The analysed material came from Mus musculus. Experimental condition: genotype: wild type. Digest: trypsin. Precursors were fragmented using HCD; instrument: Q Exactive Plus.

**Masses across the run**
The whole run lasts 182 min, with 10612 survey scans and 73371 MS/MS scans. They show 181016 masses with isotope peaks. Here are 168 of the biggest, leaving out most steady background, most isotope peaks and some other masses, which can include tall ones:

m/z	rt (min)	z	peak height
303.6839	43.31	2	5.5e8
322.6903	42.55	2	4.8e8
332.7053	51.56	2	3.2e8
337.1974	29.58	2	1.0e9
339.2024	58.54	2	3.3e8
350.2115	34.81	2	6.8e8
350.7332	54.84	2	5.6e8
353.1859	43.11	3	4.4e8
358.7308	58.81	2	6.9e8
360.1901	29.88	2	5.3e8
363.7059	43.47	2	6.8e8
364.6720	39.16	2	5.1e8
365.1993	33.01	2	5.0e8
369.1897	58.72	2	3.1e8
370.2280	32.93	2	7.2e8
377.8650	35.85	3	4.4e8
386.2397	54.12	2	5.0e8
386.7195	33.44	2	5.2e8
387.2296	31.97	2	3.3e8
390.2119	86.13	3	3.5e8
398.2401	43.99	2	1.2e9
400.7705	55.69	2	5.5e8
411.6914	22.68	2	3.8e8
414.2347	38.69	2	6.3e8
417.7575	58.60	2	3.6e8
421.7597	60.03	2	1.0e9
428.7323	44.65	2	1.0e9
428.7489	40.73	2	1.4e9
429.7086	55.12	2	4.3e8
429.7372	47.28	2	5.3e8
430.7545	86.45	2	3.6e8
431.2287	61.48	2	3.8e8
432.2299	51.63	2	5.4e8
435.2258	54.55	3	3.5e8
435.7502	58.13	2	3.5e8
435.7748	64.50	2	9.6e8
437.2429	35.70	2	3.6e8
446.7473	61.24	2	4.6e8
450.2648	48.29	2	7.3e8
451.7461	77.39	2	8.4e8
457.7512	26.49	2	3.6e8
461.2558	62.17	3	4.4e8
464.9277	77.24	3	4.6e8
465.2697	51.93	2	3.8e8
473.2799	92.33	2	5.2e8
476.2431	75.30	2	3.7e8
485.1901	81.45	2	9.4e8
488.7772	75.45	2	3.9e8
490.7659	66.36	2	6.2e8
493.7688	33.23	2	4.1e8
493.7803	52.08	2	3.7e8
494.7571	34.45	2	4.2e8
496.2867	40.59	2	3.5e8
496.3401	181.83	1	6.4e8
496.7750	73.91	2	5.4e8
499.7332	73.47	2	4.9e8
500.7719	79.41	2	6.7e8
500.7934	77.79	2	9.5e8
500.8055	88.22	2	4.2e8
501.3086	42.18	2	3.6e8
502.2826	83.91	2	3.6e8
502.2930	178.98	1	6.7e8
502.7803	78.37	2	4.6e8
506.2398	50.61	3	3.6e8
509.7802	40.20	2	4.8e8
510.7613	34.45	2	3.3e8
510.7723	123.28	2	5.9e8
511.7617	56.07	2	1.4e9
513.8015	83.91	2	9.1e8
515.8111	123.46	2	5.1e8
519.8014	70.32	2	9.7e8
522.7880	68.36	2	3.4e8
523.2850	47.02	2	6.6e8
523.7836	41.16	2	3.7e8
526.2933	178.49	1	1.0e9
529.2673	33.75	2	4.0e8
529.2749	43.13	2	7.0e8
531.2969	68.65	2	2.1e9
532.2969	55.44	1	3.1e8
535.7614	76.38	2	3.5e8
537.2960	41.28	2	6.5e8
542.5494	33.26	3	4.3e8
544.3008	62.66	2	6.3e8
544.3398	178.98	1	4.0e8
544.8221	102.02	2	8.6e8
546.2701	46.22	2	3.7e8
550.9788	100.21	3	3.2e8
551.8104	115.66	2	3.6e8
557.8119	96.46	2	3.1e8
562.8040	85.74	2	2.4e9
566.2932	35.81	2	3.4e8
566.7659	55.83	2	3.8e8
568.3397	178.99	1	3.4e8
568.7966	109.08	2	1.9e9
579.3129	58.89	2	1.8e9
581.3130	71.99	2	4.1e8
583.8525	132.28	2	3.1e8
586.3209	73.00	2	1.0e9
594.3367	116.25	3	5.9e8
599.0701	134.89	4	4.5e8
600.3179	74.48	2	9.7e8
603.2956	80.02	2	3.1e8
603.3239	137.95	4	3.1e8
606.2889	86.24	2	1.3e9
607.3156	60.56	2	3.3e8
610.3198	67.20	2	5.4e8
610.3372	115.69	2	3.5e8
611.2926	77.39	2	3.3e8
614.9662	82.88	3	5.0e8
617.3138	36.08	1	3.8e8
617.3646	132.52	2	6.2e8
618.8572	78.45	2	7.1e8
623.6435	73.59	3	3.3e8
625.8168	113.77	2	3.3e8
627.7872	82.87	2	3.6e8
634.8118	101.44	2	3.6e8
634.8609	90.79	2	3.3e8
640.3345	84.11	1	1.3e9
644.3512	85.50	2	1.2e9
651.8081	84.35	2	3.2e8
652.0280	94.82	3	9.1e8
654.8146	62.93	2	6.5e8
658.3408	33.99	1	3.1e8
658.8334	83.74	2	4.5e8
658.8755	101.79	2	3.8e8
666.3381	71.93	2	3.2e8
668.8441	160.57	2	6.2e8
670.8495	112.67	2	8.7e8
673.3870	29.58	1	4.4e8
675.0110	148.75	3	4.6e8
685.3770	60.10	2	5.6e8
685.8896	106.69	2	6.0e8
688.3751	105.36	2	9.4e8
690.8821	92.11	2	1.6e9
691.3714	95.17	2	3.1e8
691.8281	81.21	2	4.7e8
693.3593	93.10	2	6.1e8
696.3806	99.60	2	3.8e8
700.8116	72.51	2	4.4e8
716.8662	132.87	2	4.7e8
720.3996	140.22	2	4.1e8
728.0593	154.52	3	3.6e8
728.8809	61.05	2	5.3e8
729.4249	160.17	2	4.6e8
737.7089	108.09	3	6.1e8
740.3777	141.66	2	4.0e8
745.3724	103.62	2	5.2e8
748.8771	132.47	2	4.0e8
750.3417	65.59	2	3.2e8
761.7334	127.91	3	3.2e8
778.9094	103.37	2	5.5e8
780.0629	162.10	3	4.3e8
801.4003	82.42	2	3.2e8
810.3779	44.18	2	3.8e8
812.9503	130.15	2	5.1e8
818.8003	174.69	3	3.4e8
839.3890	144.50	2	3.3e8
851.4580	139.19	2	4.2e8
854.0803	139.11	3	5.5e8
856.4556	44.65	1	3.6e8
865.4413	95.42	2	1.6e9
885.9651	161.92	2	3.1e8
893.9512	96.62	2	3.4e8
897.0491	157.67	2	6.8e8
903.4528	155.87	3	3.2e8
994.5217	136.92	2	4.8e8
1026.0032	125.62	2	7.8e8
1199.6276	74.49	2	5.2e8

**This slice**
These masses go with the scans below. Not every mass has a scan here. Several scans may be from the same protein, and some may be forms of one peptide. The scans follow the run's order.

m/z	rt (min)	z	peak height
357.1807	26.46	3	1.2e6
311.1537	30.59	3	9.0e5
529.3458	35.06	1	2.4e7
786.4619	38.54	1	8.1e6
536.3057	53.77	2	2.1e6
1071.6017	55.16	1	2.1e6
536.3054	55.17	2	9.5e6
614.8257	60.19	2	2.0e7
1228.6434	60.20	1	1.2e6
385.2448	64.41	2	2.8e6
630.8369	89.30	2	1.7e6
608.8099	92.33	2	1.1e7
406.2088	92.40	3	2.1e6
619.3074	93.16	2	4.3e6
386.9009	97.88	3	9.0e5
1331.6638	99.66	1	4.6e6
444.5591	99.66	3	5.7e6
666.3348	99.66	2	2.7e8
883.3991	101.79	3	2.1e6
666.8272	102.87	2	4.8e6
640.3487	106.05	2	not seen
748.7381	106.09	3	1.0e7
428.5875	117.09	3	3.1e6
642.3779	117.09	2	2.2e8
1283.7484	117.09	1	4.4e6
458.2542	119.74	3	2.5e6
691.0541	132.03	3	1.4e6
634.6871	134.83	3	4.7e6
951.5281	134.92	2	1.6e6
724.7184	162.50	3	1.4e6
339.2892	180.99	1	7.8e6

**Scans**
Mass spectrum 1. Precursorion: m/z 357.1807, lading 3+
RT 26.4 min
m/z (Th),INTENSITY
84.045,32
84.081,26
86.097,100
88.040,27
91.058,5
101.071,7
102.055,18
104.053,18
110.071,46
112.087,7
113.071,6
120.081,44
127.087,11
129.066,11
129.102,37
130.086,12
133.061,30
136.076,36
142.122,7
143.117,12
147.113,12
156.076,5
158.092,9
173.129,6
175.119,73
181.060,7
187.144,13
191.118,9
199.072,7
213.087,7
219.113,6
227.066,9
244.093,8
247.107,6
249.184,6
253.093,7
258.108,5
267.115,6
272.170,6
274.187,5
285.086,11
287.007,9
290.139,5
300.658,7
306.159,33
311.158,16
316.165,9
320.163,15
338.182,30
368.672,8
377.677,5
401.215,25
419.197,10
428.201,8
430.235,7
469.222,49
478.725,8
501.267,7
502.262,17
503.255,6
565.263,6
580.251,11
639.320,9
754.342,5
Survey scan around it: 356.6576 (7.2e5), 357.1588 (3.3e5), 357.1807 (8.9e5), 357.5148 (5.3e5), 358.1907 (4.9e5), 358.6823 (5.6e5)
What it could be:
* LTTDHTPER (almost certain)
What each peak is: 86.097 -> imm. L/I; 175.119 -> y1+; 110.071 -> imm. H; 84.045 -> imm. E-H2O; 88.040 -> imm. D; 401.215 -> y3+; 102.055 -> imm. E; 502.262 -> y4+; 311.158 -> y5-H2O++; 320.163 -> y5++; 187.144 -> a2+; 419.197 -> y7-H2O++; 639.320 -> y5+; 158.092 -> y1-NH3+; 368.672 -> y6-H2O++; 428.201 -> y7++; 478.725 -> y8++; 112.087 -> imm. R-NH3; 754.342 -> y6+; 377.677 -> y6++

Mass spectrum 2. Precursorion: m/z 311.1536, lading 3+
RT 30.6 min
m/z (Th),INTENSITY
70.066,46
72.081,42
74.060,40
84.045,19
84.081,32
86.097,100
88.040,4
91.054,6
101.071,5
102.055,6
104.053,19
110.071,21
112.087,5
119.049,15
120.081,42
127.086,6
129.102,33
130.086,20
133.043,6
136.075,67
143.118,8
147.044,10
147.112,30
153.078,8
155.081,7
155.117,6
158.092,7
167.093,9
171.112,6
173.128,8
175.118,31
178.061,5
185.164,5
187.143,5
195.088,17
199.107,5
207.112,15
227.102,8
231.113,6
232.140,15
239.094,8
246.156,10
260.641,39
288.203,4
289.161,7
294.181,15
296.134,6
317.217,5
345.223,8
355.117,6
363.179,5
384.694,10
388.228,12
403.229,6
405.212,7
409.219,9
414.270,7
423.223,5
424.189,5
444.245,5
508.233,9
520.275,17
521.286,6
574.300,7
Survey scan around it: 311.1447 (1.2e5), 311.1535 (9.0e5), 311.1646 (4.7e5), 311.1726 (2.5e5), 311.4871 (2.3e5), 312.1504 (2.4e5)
What it could be:
* YGHC(+57.02)PGLK (almost certain)
What each peak is: 86.097 -> imm. L/I; 136.075 -> imm. Y; 70.066 -> imm. P; 74.060 -> y1++; 129.102 -> y1-H2O+; 84.081 -> imm. K-NH3; 147.112 -> y1+; 110.071 -> imm. H; 130.086 -> y1-NH3+; 384.694 -> y7++; 414.270 -> y4+; 574.300 -> y5+; 355.117 -> int. GHC(+57.02); 133.043 -> imm. C(cam); 317.217 -> y3+

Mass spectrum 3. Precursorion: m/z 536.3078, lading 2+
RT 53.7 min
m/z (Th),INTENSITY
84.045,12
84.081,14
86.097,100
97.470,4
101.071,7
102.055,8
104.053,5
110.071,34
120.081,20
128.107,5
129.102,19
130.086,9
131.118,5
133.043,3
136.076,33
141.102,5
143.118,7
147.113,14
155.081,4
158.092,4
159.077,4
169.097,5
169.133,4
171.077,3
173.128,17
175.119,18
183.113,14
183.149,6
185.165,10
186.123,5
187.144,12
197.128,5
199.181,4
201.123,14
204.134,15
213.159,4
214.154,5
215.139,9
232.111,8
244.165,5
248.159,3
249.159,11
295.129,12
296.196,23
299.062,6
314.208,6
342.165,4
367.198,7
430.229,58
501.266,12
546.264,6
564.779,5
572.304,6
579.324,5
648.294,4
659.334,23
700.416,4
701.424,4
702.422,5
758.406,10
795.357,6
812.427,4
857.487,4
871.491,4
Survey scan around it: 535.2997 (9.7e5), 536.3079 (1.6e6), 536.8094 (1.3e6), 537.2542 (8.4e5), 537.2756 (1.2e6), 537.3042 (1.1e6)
What it could be:
* VTLVSAAPE(+57.02)K (more likely than not)
What each peak is: 86.097 -> imm. L/I; 430.229 -> y3+; 659.334 -> y6+; 296.196 -> b3-H2O+; 129.102 -> y1-H2O+; 173.128 -> a2+; 201.123 -> b2+; 147.113 -> y1+; 84.081 -> imm. K-NH3; 183.113 -> b2-H2O+; 501.266 -> y4+; 187.144 -> int. TL-CO; 185.165 -> int. LV-CO; 758.406 -> y7+; 130.086 -> y1-NH3+; 215.139 -> int. TL; 572.304 -> y5+; 314.208 -> b3+; 169.097 -> int. AP; 197.128 -> int. TL-H2O; 141.102 -> int. AP-CO; 213.159 -> int. LV; 159.077 -> int. SA; 871.491 -> y8+

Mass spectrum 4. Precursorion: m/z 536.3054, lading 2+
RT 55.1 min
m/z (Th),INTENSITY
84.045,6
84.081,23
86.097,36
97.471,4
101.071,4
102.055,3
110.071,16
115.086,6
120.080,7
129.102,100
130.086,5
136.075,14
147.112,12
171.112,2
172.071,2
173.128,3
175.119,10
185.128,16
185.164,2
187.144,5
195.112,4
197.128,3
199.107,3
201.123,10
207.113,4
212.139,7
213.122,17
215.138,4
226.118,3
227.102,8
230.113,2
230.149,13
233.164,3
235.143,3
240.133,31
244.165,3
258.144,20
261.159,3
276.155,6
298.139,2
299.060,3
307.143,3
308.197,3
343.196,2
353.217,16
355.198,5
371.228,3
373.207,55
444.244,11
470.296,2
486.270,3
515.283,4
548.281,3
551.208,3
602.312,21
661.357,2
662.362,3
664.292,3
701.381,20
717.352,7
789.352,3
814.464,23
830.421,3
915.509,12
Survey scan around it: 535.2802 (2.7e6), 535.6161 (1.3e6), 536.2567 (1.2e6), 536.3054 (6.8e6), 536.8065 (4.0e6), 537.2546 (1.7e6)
What it could be:
* (+57.02)-VTLVSAAPEK (highly likely)
What each peak is: 129.102 -> a1+; 373.207 -> y3+; 86.097 -> imm. L/I; 240.133 -> b2-H2O+; 84.081 -> imm. K-NH3; 814.464 -> y8+; 602.312 -> y6+; 258.144 -> b2+; 701.381 -> y7+; 353.217 -> b3-H2O+; 230.149 -> a2+; 915.509 -> y9+; 147.112 -> y1+; 444.244 -> y4+; 227.102 -> int. PE; 276.155 -> y2+; 84.045 -> imm. E-H2O; 187.144 -> int. TL-CO; 130.086 -> y1-NH3+; 355.198 -> y3-H2O+; 515.283 -> y5+; 215.138 -> int. TL; 197.128 -> int. TL-H2O; 199.107 -> int. PE-CO; 371.228 -> b3+; 102.055 -> imm. E; 470.296 -> b4+; 230.113 -> int. SAA; 298.139 -> int. APE

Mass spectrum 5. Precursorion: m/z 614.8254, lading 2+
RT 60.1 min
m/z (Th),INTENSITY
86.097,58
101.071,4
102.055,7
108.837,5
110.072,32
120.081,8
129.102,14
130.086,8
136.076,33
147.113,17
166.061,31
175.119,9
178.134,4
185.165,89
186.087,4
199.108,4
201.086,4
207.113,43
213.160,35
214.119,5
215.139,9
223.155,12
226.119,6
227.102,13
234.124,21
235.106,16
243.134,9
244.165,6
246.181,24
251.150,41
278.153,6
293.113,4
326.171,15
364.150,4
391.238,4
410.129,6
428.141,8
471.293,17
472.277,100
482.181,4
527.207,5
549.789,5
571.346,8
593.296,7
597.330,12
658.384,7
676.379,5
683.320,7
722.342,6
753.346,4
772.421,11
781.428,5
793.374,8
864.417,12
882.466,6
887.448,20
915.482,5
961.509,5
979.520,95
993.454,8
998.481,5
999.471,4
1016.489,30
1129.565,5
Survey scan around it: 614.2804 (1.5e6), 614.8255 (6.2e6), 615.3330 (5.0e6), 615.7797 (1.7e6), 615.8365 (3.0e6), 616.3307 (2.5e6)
What it could be:
* VLEDNSVPQ(+0.98)VK (almost certain)
What each peak is: 472.277 -> y4+; 185.165 -> a2+; 86.097 -> imm. L/I; 213.160 -> b2+; 1016.489 -> y9+; 246.181 -> y2+; 887.448 -> y8+; 147.113 -> y1+; 326.171 -> int. VPQ(+0.98); 129.102 -> y1-H2O+; 227.102 -> int. PQ(+0.98); 772.421 -> y7+; 243.134 -> int. LE; 215.139 -> int. LE-CO; 571.346 -> y5+; 130.086 -> y1-NH3+; 102.055 -> imm. E; 998.481 -> y9-H2O+; 1129.565 -> y10+; 999.471 -> y9-NH3+; 199.108 -> int. PQ(+0.98)-CO

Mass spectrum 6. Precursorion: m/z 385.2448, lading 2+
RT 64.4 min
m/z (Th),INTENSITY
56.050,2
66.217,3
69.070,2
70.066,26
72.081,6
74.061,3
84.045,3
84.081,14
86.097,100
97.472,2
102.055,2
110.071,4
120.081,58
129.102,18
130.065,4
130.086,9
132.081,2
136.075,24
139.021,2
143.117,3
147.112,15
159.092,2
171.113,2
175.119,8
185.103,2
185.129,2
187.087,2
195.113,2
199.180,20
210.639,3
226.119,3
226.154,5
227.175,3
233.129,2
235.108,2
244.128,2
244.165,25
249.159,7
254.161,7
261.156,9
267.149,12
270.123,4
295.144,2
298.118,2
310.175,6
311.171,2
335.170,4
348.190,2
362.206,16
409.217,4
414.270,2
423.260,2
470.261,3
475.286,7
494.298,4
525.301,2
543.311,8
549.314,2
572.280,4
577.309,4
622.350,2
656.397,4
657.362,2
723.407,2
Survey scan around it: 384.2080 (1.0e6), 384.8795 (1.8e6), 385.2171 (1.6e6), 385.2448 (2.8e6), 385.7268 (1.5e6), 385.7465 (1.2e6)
What it could be:
* LIEGLPK (almost certain)
What each peak is: 86.097 -> imm. L/I; 70.066 -> imm. P; 244.165 -> y2+; 199.180 -> a2+; 129.102 -> y1-H2O+; 147.112 -> y1+; 84.081 -> imm. K-NH3; 130.086 -> y1-NH3+; 543.311 -> y5+; 226.154 -> y2-H2O+; 656.397 -> y6+; 143.117 -> int. GL-CO; 84.045 -> imm. E-H2O; 227.175 -> b2+; 414.270 -> y4+; 102.055 -> imm. E; 525.301 -> y5-H2O+; 171.113 -> int. GL

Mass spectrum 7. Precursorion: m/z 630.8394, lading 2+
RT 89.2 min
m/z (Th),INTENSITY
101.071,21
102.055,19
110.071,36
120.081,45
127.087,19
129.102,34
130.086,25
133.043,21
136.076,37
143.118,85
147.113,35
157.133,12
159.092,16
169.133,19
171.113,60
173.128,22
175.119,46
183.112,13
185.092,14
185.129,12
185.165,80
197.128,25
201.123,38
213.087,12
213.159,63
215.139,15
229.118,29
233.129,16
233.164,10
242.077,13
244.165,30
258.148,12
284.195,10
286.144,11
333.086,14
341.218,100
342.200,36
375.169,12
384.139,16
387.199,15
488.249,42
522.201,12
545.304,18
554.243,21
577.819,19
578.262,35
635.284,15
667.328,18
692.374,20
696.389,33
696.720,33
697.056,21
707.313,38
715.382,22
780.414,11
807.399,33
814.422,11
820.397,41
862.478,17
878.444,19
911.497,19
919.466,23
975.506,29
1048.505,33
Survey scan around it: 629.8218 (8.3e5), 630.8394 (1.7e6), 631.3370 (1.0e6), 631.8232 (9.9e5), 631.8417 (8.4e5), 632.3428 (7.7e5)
What it could be:
* LVEVLEGVC(+57.02)SR (highly likely)
What each peak is: 185.165 -> a2+; 213.159 -> b2+; 175.119 -> y1+; 820.397 -> y7+; 707.313 -> y6+; 342.200 -> b3+; 1048.505 -> y9+; 919.466 -> y8+; 133.043 -> imm. C(cam); 102.055 -> imm. E

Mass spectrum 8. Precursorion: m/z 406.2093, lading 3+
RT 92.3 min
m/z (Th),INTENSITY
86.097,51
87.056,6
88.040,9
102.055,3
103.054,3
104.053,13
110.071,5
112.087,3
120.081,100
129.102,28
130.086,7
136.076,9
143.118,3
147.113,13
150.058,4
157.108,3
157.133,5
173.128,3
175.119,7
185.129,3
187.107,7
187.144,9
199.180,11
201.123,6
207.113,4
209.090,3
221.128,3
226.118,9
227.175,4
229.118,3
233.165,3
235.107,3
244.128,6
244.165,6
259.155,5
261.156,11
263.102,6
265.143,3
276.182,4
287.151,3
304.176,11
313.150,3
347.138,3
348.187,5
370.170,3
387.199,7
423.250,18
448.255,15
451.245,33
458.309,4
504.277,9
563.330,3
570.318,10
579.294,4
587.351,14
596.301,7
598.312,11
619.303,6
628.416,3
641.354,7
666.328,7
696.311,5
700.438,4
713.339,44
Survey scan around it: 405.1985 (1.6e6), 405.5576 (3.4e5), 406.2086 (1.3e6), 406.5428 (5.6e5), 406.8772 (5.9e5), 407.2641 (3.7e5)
What it could be:
* RFFFDVGSNK (almost certain)
What each peak is: 120.081 -> imm. F; 713.339 -> b5+; 451.245 -> b3+; 129.102 -> y1-H2O+; 423.250 -> a3+; 147.113 -> y1+; 304.176 -> b2+; 598.312 -> b4+; 261.156 -> y2+; 570.318 -> a4+; 504.277 -> y5+; 88.040 -> imm. D; 130.086 -> y1-NH3+; 387.199 -> y4-H2O+; 619.303 -> y6+; 244.128 -> y2-NH3+; 263.102 -> int. FD; 87.056 -> imm. N; 348.187 -> y3+; 696.311 -> b5-NH3+; 276.182 -> a2+; 287.151 -> b2-NH3+; 112.087 -> imm. R-NH3; 235.107 -> int. FD-CO

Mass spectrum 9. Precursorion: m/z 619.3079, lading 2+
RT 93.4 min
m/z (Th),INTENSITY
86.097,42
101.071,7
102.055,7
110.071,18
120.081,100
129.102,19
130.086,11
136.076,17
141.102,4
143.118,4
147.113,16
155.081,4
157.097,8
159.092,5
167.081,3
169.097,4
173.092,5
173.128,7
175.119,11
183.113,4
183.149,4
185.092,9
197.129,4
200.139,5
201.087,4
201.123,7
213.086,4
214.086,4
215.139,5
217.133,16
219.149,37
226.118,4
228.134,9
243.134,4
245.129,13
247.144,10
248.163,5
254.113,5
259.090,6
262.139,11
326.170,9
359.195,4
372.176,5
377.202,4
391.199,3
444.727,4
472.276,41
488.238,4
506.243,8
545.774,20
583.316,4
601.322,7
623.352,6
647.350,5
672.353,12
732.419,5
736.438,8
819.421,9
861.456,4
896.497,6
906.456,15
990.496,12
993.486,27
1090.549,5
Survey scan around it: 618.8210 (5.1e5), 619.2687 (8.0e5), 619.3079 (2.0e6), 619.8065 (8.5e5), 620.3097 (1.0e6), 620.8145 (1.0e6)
What it could be:
* FPSSFAEPLDK (almost certain)
What each peak is: 120.081 -> imm. F; 86.097 -> imm. L/I; 472.276 -> y4+; 993.486 -> y9+; 545.774 -> y10++; 129.102 -> y1-H2O+; 147.113 -> y1+; 217.133 -> a2+; 906.456 -> y8+; 245.129 -> b2+; 672.353 -> y6+; 130.086 -> y1-NH3+; 262.139 -> y2+; 326.170 -> int. PLD; 185.092 -> int. PS; 819.421 -> y7+; 157.097 -> int. PS-CO; 601.322 -> y5+; 102.055 -> imm. E; 1090.549 -> y10+; 173.092 -> int. AE-CO; 201.087 -> int. AE; 488.238 -> y9-H2O++; 444.727 -> y8-H2O++; 167.081 -> int. PS-H2O

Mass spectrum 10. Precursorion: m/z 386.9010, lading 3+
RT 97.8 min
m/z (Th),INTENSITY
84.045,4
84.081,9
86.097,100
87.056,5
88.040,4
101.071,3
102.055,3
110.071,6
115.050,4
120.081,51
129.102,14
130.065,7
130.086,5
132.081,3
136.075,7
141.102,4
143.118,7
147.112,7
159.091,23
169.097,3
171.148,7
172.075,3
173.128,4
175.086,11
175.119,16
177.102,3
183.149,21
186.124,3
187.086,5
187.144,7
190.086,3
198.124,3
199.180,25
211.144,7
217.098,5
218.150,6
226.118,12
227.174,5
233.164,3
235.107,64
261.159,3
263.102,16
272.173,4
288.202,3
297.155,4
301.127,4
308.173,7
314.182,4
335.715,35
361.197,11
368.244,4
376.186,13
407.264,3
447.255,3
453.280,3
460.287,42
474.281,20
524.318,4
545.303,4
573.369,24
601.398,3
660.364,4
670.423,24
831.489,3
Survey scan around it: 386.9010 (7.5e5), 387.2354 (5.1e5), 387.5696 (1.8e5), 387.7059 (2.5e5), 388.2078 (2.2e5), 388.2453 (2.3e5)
What it could be:
* DFLIPIGK(+57.02)AK (more likely than not)
What each peak is: 86.097 -> imm. L/I; 235.107 -> a2+; 120.081 -> imm. F; 460.287 -> y4+; 335.715 -> y6++; 199.180 -> int. LI-CO; 670.423 -> y6+; 573.369 -> y5+; 183.149 -> int. IP-CO; 263.102 -> b2+; 129.102 -> y1-H2O+; 376.186 -> b3+; 84.081 -> imm. K-NH3; 147.112 -> y1+; 211.144 -> int. IP; 218.150 -> y2+; 130.086 -> y1-NH3+; 227.174 -> int. LI; 524.318 -> int. PIGK(+57.02)A; 88.040 -> a1+; 314.182 -> int. GK(+57.02)A; 453.280 -> int. PIGK(+57.02); 233.164 -> int. FL-CO; 261.159 -> int. FL

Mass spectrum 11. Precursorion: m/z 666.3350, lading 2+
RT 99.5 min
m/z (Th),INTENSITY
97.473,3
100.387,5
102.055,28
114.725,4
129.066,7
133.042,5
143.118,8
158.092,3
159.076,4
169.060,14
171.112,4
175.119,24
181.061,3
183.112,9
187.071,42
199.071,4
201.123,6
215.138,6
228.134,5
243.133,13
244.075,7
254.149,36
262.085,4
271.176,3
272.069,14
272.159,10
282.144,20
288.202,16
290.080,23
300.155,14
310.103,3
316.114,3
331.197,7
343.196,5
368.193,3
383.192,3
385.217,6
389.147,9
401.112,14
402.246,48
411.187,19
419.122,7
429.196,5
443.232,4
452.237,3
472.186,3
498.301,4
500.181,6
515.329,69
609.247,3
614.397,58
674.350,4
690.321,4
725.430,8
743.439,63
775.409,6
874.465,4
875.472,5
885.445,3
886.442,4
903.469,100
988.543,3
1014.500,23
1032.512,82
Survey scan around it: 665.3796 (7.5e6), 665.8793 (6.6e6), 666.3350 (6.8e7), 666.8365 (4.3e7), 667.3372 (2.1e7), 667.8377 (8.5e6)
What it could be:
* EGIEC(+57.02)EVINLR (almost certain)
What each peak is: 903.469 -> y7+; 1032.512 -> y8+; 515.329 -> y4+; 743.439 -> y6+; 614.397 -> y5+; 402.246 -> y3+; 187.071 -> b2+; 102.055 -> a1+; 175.119 -> y1+; 1014.500 -> y8-H2O+; 290.080 -> int. EC(+57.02); 282.144 -> b3-H2O+; 411.187 -> b4-H2O+; 288.202 -> y2+; 272.069 -> int. EC(+57.02)-H2O; 300.155 -> b3+; 401.112 -> int. EC(+57.02)E-H2O; 169.060 -> b2-H2O+; 243.133 -> int. IE; 272.159 -> a3+; 389.147 -> int. C(+57.02)EV; 143.118 -> int. GI-CO; 725.430 -> y6-H2O+; 419.122 -> int. EC(+57.02)E; 385.217 -> y3-NH3+; 215.138 -> int. IE-CO; 133.042 -> imm. C(cam); 429.196 -> b4+; 228.134 -> int. IN; 171.112 -> int. GI; 886.442 -> y7-NH3+; 262.085 -> int. EC(+57.02)-CO; 159.076 -> a2+; 443.232 -> y7-H2O++; 498.301 -> y4-NH3+; 452.237 -> y7++; 271.176 -> y2-NH3+; 158.092 -> y1-NH3+

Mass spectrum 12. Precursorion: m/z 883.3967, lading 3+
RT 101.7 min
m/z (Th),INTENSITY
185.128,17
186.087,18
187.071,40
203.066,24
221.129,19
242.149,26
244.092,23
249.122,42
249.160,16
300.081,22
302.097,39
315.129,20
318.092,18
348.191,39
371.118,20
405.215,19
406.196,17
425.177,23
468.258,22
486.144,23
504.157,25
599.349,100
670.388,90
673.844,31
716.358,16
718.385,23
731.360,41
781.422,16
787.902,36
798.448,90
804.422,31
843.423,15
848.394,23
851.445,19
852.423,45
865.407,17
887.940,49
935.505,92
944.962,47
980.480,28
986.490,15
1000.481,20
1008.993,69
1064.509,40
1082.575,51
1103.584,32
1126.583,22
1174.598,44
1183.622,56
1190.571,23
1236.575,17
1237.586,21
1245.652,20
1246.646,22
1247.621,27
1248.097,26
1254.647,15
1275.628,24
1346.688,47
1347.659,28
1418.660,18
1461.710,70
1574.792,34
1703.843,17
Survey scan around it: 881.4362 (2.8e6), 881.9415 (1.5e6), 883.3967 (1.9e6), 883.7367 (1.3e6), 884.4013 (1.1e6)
What it could be:
* AN(+0.98)DSDQGANAEIDYTFHQAPEVVR (highly likely)
What each peak is: 599.349 -> y5+; 935.505 -> y8+; 670.388 -> y6+; 798.448 -> y7+; 1461.710 -> y12+; 1008.993 -> y18++; 1183.622 -> y10+; 1082.575 -> y9+; 887.940 -> y15++; 944.962 -> y16++; 1346.688 -> y11+; 852.423 -> y14++; 249.122 -> int. TF; 731.360 -> y12++; 1064.509 -> y19-NH3++; 187.071 -> b2+; 302.097 -> b3+; 787.902 -> y13++; 1574.792 -> y13+; 673.844 -> y11++; 980.480 -> y17++; 504.157 -> b5+; 203.066 -> int. DS; 486.144 -> b5-H2O+; 244.092 -> int. DQ; 300.081 -> int. N(+0.98)DS-H2O; 468.258 -> y8++; 371.118 -> b4-H2O+; 1000.481 -> y18-NH3++; 315.129 -> int. NAE; 221.129 -> int. TF-CO; 318.092 -> int. N(+0.98)DS; 186.087 -> int. QG; 1703.843 -> y14+; 781.422 -> y7-NH3+; 843.423 -> y14-H2O++

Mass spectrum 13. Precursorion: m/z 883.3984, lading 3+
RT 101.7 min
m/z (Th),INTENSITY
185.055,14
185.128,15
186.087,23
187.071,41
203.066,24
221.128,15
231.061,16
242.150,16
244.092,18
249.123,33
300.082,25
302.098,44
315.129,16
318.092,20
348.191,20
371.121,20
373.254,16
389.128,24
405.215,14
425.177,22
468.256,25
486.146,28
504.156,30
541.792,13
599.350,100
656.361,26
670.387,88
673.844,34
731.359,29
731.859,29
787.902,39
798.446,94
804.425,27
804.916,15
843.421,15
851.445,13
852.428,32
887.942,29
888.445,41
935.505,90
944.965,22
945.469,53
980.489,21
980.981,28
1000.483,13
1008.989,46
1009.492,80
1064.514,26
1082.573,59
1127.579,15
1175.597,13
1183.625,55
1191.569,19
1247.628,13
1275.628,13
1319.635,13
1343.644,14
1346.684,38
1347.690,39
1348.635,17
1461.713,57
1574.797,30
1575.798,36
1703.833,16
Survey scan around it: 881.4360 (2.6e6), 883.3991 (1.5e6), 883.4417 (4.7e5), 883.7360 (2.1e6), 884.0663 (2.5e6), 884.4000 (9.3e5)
Same precursor as scan 12 and at about the same time. Shared peaks include scan 12's y13+, y13++, y14+, y14++, y15++, y16++, y17++ and y18++.
What it could be:
* AN(+0.98)DSDQGANAEIDYTFHQAPEVVR (highly likely)
What each peak is: 599.350 -> y5+; 798.446 -> y7+; 935.505 -> y8+; 670.387 -> y6+; 1009.492 -> y18++ 13C; 1082.573 -> y9+; 1461.713 -> y12+; 1183.625 -> y10+; 1008.989 -> y18++; 302.098 -> b3+; 187.071 -> b2+; 888.445 -> y15++ 13C; 787.902 -> y13++; 1347.690 -> y11+ 13C; 1346.684 -> y11+; 1575.798 -> y13+ 13C; 673.844 -> y11++; 249.123 -> int. TF; 852.428 -> y14++; 504.156 -> b5+; 1574.797 -> y13+; 887.942 -> y15++; 731.859 -> y12++ 13C; 731.359 -> y12++; 486.146 -> b5-H2O+; 1064.514 -> y19-NH3++; 468.256 -> y8++; 300.082 -> int. N(+0.98)DS-H2O; 203.066 -> int. DS; 389.128 -> b4+; 186.087 -> int. QG; 944.965 -> y16++; 980.489 -> y17++; 318.092 -> int. N(+0.98)DS; 371.121 -> b4-H2O+; 244.092 -> int. DQ; 1703.833 -> y14+; 373.254 -> y3+; 231.061 -> int. N(+0.98)D; 315.129 -> int. NAE; 843.421 -> y14-H2O++; 221.128 -> int. TF-CO; 185.055 -> int. DS-H2O; 1000.483 -> y18-NH3++; 541.792 -> y9++

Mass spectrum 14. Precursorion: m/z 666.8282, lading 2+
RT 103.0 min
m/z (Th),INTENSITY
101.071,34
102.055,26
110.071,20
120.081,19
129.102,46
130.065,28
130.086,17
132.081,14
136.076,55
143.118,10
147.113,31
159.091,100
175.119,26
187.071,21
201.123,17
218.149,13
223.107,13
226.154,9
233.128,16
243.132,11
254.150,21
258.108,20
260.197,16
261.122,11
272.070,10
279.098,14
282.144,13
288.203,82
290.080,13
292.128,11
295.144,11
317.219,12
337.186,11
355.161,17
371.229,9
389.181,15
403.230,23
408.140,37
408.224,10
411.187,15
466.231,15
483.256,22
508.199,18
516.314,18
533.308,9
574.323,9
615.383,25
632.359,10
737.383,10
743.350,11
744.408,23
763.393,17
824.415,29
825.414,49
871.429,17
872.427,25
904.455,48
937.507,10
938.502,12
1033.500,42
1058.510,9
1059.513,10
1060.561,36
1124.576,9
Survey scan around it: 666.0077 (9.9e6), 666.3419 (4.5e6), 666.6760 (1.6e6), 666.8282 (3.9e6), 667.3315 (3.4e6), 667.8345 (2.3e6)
Against scan 11, this peptide measures about 0.99 Da heavier. Shared peaks include scan 11's b2+, y1+ and y2+. Moved by the same mass: scan 11's y3+ to 403.230, y4+ to 516.314, y5+ to 615.383, y7+ to 904.455, y8+ to 1033.500.
What it could be:
* EGIEC(+57.02)EVIN(+0.98)LR (almost certain)
What each peak is: 288.203 -> y2+; 904.455 -> y7+; 1033.500 -> y8+; 102.055 -> a1+; 175.119 -> y1+; 615.383 -> y5+; 403.230 -> y3+; 187.071 -> b2+; 516.314 -> y4+; 411.187 -> b4-H2O+; 282.144 -> b3-H2O+

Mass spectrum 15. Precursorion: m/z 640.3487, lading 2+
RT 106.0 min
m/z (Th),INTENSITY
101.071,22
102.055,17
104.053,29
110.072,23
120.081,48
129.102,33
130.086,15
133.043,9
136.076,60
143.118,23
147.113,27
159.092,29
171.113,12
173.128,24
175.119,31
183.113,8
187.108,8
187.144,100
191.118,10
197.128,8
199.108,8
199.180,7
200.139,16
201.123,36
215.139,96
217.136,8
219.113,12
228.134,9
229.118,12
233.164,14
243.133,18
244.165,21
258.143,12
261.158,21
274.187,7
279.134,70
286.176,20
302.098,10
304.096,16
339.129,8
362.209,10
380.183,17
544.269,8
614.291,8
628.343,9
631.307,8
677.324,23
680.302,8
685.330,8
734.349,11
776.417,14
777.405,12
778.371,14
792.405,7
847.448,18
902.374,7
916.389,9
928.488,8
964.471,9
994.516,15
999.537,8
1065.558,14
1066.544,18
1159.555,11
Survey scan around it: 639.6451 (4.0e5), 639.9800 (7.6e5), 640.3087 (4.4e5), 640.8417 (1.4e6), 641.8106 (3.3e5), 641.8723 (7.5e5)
What it could be:
* TLAFASVDLTNK (almost certain)
What each peak is: 187.144 -> a2+; 215.139 -> b2+; 120.081 -> imm. F; 129.102 -> y1-H2O+; 147.113 -> y1+; 261.158 -> y2+; 286.176 -> b3+; 847.448 -> y8+; 130.086 -> y1-NH3+; 994.516 -> y9+; 1065.558 -> y10+; 776.417 -> y7+; 258.143 -> int. ASV; 362.209 -> y3+; 197.128 -> b2-H2O+

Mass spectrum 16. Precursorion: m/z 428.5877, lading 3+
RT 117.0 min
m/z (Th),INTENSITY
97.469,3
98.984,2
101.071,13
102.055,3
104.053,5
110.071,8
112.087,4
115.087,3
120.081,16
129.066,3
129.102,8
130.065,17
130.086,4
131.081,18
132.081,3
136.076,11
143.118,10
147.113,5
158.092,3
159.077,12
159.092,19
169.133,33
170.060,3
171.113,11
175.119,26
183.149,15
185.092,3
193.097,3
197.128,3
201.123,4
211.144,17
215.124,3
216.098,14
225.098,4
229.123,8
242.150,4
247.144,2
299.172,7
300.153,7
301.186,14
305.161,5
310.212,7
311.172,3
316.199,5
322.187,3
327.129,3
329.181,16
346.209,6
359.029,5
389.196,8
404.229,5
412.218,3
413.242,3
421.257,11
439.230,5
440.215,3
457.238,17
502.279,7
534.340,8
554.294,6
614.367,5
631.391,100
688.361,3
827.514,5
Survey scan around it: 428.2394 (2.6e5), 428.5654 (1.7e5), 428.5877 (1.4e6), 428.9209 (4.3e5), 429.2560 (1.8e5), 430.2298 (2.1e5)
What it could be:
* SAGLQPVPIVFR (almost certain)
What each peak is: 631.391 -> y5+; 169.133 -> int. PV-CO; 175.119 -> y1+; 131.081 -> a2+; 457.238 -> b5+; 211.144 -> int. PI; 120.081 -> imm. F; 329.181 -> b4+; 183.149 -> int. PI-CO; 216.098 -> b3+; 301.186 -> a4+; 101.071 -> imm. Q; 159.077 -> b2+; 171.113 -> int. GL; 421.257 -> y3+; 143.118 -> int. GL-CO; 534.340 -> y4+; 299.172 -> int. GLQ; 310.212 -> int. VPI; 554.294 -> b6+; 305.161 -> y2-NH3+; 439.230 -> b5-H2O+; 316.199 -> y5++; 614.367 -> y5-NH3+; 827.514 -> y7+; 404.229 -> y3-NH3+; 242.150 -> int. LQ; 112.087 -> imm. R-NH3; 322.187 -> y2+; 129.066 -> int. AG; 197.128 -> int. PV; 311.172 -> b4-H2O+; 158.092 -> y1-NH3+; 440.215 -> b5-NH3+; 247.144 -> int. VF

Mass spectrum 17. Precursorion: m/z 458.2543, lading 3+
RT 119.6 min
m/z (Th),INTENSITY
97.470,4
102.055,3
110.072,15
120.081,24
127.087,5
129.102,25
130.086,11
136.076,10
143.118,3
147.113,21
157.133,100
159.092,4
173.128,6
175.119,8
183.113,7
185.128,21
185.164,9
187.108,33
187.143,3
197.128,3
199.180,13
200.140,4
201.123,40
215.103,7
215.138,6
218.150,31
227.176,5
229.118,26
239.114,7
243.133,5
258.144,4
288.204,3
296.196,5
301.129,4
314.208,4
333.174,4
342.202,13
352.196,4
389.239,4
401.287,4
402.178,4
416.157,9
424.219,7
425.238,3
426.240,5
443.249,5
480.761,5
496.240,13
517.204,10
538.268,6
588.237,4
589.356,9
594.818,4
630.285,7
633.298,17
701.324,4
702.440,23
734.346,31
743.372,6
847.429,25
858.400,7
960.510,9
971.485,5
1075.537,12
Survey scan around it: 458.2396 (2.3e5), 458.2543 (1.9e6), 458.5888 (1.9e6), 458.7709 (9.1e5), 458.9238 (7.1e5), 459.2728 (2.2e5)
What it could be:
* AIIDILTHYDAK (almost certain)
What each peak is: 157.133 -> a2+; 201.123 -> y2-NH3+; 218.150 -> y2+; 734.346 -> y6+; 229.118 -> int. ID; 847.429 -> y7+; 129.102 -> y1-H2O+; 185.128 -> b2+; 147.113 -> y1+; 633.298 -> y5+; 110.072 -> imm. H; 199.180 -> int. II-CO; 496.240 -> y4+; 342.202 -> int. IID; 1075.537 -> y9+; 130.086 -> y1-NH3+; 136.076 -> imm. Y; 517.204 -> int. THYD; 960.510 -> y8+; 416.157 -> int. HYD; 239.114 -> int. TH; 424.219 -> y7++; 538.268 -> y9++; 215.138 -> int. LT; 443.249 -> int. DILT; 227.176 -> int. II; 480.761 -> y8++; 333.174 -> y3+; 402.178 -> int. THY; 200.140 -> y2-H2O+; 352.196 -> int. LTH; 594.818 -> y10++; 301.129 -> int. HY; 187.143 -> int. LT-CO; 197.128 -> int. LT-H2O

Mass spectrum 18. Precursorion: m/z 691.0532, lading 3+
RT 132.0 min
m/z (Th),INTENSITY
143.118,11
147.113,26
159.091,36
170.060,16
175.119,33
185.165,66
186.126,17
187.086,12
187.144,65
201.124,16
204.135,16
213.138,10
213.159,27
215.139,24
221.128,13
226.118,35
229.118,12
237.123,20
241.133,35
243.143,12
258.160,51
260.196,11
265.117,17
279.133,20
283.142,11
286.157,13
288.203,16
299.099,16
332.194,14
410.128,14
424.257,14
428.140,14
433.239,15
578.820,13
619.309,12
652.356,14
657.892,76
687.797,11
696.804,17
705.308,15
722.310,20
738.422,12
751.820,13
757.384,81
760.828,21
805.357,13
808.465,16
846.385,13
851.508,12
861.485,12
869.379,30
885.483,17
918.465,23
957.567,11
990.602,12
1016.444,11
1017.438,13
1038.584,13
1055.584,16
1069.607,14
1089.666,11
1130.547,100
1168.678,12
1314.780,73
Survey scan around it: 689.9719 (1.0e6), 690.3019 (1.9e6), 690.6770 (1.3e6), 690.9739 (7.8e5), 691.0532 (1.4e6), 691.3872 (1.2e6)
What it could be:
* VLEDNSVPQVK(+57.02)DIIFAVK (less likely)
* VLEDNSVPQVKDIIFAVK(+57.02) (less likely)
What each peak is, taking the likeliest candidate: 657.892 -> y11++; 1314.780 -> y11+; 185.165 -> a2+; 213.159 -> b2+; 147.113 -> y1+; 332.194 -> int. IFA; 424.257 -> int. VPQV; 990.602 -> y8+; 1089.666 -> y9+

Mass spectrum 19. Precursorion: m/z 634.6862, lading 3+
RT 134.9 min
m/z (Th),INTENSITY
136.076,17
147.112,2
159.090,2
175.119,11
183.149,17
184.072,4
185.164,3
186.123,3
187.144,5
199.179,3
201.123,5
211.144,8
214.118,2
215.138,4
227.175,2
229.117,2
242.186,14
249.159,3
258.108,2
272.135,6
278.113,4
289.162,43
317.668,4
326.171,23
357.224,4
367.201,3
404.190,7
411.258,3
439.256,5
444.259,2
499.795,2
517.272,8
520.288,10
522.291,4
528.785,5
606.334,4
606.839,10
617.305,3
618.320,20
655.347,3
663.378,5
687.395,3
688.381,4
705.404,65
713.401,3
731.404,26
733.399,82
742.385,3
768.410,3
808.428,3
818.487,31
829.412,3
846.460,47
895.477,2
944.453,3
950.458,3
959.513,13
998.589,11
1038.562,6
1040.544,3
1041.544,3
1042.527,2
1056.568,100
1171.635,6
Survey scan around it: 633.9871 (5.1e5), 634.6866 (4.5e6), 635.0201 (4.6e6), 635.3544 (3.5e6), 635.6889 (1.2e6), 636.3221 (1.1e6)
What it could be:
* RLSYNVIPLN(+0.98)LTLDNR (almost certain)
What each peak is: 1056.568 -> y9+; 733.399 -> b6+; 705.404 -> a6+; 289.162 -> y2+; 731.404 -> y6+; 326.171 -> int. PLN(+0.98); 618.320 -> y5+; 183.149 -> int. IP-CO; 136.076 -> imm. Y; 959.513 -> y8+; 175.119 -> y1+; 520.288 -> b4+; 517.272 -> y4+; 211.144 -> int. IP; 404.190 -> y3+; 272.135 -> y2-NH3+; 1038.562 -> y9-H2O+; 201.123 -> int. LS; 187.144 -> int. LT-CO; 528.785 -> y9++; 439.256 -> int. IPLN(+0.98); 317.668 -> b5++; 215.138 -> int. LT; 278.113 -> int. YN; 357.224 -> b3+; 829.412 -> y7-NH3+; 186.123 -> int. NV-CO; 617.305 -> b5-NH3+; 367.201 -> b6++; 229.117 -> int. LN(+0.98); 214.118 -> int. NV

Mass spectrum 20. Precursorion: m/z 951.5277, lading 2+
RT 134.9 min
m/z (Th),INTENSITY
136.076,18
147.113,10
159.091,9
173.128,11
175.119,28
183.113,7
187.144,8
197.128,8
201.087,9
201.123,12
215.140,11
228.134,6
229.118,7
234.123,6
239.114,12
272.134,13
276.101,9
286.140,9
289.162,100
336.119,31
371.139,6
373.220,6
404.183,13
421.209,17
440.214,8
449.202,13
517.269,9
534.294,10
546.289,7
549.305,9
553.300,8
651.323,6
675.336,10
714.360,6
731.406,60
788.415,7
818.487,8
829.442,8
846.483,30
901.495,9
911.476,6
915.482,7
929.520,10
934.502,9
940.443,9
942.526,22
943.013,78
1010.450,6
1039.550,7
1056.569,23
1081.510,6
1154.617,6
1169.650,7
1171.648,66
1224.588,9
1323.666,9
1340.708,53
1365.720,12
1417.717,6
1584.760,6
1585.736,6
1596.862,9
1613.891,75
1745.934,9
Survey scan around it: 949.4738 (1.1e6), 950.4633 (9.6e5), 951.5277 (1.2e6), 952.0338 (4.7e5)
Same neutral mass as scan 19, at another charge and at about the same time. Recurring here: scan 19's y1+, y2+, y4+, y6+ and y9+.
What it could be:
* RLSYNVIPLN(+0.98)LTLDNR (almost certain)
What each peak is: 289.162 -> y2+; 943.013 -> prec-NH3++; 1613.891 -> b14+; 1171.648 -> b10+; 731.406 -> y6+; 846.483 -> b7+; 175.119 -> y1+; 1056.569 -> y9+; 942.526 -> prec-H2O++; 136.076 -> imm. Y; 272.134 -> y2-NH3+; 201.123 -> int. LS; 173.128 -> int. LS-CO; 215.140 -> int. LT; 1596.862 -> b14-NH3+; 517.269 -> y4+; 1745.934 -> y15+; 187.144 -> int. LT-CO; 818.487 -> a7+; 197.128 -> int. LT-H2O; 229.118 -> int. LN(+0.98); 1169.650 -> y10+; 183.113 -> int. LS-H2O; 1039.550 -> y9-NH3+; 1154.617 -> b10-NH3+

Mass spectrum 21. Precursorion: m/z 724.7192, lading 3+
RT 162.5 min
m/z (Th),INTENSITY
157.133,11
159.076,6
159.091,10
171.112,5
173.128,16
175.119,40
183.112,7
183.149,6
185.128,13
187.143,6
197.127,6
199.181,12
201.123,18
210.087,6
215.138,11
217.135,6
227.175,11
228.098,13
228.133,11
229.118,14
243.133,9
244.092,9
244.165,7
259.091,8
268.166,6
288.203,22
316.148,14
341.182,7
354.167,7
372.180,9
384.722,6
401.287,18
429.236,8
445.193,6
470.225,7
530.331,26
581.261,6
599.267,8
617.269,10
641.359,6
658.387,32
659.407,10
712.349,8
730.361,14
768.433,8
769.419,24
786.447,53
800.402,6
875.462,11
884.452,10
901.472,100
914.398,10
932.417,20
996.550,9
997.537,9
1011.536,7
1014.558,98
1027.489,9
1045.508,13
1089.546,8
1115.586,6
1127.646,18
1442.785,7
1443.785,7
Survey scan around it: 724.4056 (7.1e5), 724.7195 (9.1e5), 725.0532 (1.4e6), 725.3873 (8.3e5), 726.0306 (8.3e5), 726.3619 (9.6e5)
What it could be:
* ASSIEEISDLILDQQELLR (almost certain)
What each peak is: 901.472 -> y7+; 1014.558 -> y8+; 786.447 -> y6+; 175.119 -> y1+; 658.387 -> y5+; 530.331 -> y4+; 769.419 -> y6-NH3+; 288.203 -> y2+; 932.417 -> b9+; 201.123 -> int. SI; 1127.646 -> y9+; 401.287 -> y3+; 173.128 -> int. SI-CO; 316.148 -> int. ISD; 730.361 -> b7+; 229.118 -> int. DL; 228.098 -> b3-H2O+; 1045.508 -> b10+; 199.181 -> int. LI-CO; 215.138 -> int. IE-CO; 227.175 -> int. LI; 884.452 -> y7-NH3+; 243.133 -> int. IE; 1027.489 -> b10-H2O+; 997.537 -> y8-NH3+; 244.092 -> int. DQ; 996.550 -> y8-H2O+; 712.349 -> b7-H2O+; 429.236 -> int. ISDL; 768.433 -> y6-H2O+; 259.091 -> int. EE; 599.267 -> b6-H2O+; 1443.785 -> y12+ 13C; 341.182 -> b4-H2O+; 1442.785 -> y12+; 470.225 -> b5-H2O+; 183.112 -> int. SI-H2O; 641.359 -> y5-NH3+; 384.722 -> y6-H2O++; 159.076 -> b2+; 445.193 -> int. EISD

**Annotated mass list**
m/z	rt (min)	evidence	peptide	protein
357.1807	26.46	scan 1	LTTDHTPER	Ppm1k
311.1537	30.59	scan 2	YGHC(+57.02)PGLK	Pdhb
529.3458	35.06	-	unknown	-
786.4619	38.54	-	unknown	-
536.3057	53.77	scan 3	VTLVSAAPE(+57.02)K (uncertain)	Acot13, if the peptide is right
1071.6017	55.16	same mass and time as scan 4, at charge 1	(+57.02)-VTLVSAAPEK	Acot13
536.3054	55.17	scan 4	(+57.02)-VTLVSAAPEK	Acot13
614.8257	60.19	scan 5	VLEDNSVPQ(+0.98)VK	Pdhb
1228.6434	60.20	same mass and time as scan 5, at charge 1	VLEDNSVPQ(+0.98)VK	Pdhb
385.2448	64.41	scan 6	LIEGLPK	Mrpl37
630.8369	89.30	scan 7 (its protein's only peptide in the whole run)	LVEVLEGVC(+57.02)SR	Creld1 (rests on one peptide)
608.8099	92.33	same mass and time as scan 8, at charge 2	RFFFDVGSNK	Pura
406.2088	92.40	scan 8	RFFFDVGSNK	Pura
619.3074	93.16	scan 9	FPSSFAEPLDK	Map2
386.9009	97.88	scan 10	DFLIPIGK(+57.02)AK (uncertain)	Pdhb, if the peptide is right
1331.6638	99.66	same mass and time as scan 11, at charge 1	EGIEC(+57.02)EVINLR	Pdhb
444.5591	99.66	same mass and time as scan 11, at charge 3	EGIEC(+57.02)EVINLR	Pdhb
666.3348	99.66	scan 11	EGIEC(+57.02)EVINLR	Pdhb
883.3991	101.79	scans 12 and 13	AN(+0.98)DSDQGANAEIDYTFHQAPEVVR	Pcdh1
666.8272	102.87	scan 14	EGIEC(+57.02)EVIN(+0.98)LR	Pdhb
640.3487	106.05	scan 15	TLAFASVDLTNK	Acot13
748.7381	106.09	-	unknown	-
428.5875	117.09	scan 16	SAGLQPVPIVFR	Pdhb
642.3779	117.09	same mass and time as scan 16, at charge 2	SAGLQPVPIVFR	Pdhb
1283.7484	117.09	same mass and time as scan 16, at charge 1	SAGLQPVPIVFR	Pdhb
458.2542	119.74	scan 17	AIIDILTHYDAK	Pip4k2a
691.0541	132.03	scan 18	VLEDNSVPQVK(+57.02)DIIFAVK (only a guess)	Pdhb, if the peptide is right
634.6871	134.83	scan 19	RLSYNVIPLN(+0.98)LTLDNR	Gabrb2
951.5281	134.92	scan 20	RLSYNVIPLN(+0.98)LTLDNR	Gabrb2
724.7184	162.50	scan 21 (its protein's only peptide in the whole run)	ASSIEEISDLILDQQELLR	Slc4a8 (rests on one peptide)
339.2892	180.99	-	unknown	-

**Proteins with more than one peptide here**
- Scans 2, 5, 11, 14 and 16: 4 peptides of Pyruvate dehydrogenase E1 component subunit beta, mitochondrial (Pdhb, Q9D051). These scans cover residues 134-145, 166-173, 259-269 and 337-347 of its 359 residues. Scans 10 and 18 may belong here too.
- Scans 4 and 15: 2 peptides of Acyl-coenzyme A thioesterase 13 (Acot13, Q9CQR4). These scans cover residues 28-37 and 112-123 of its 140 residues. Scan 3 may belong here too.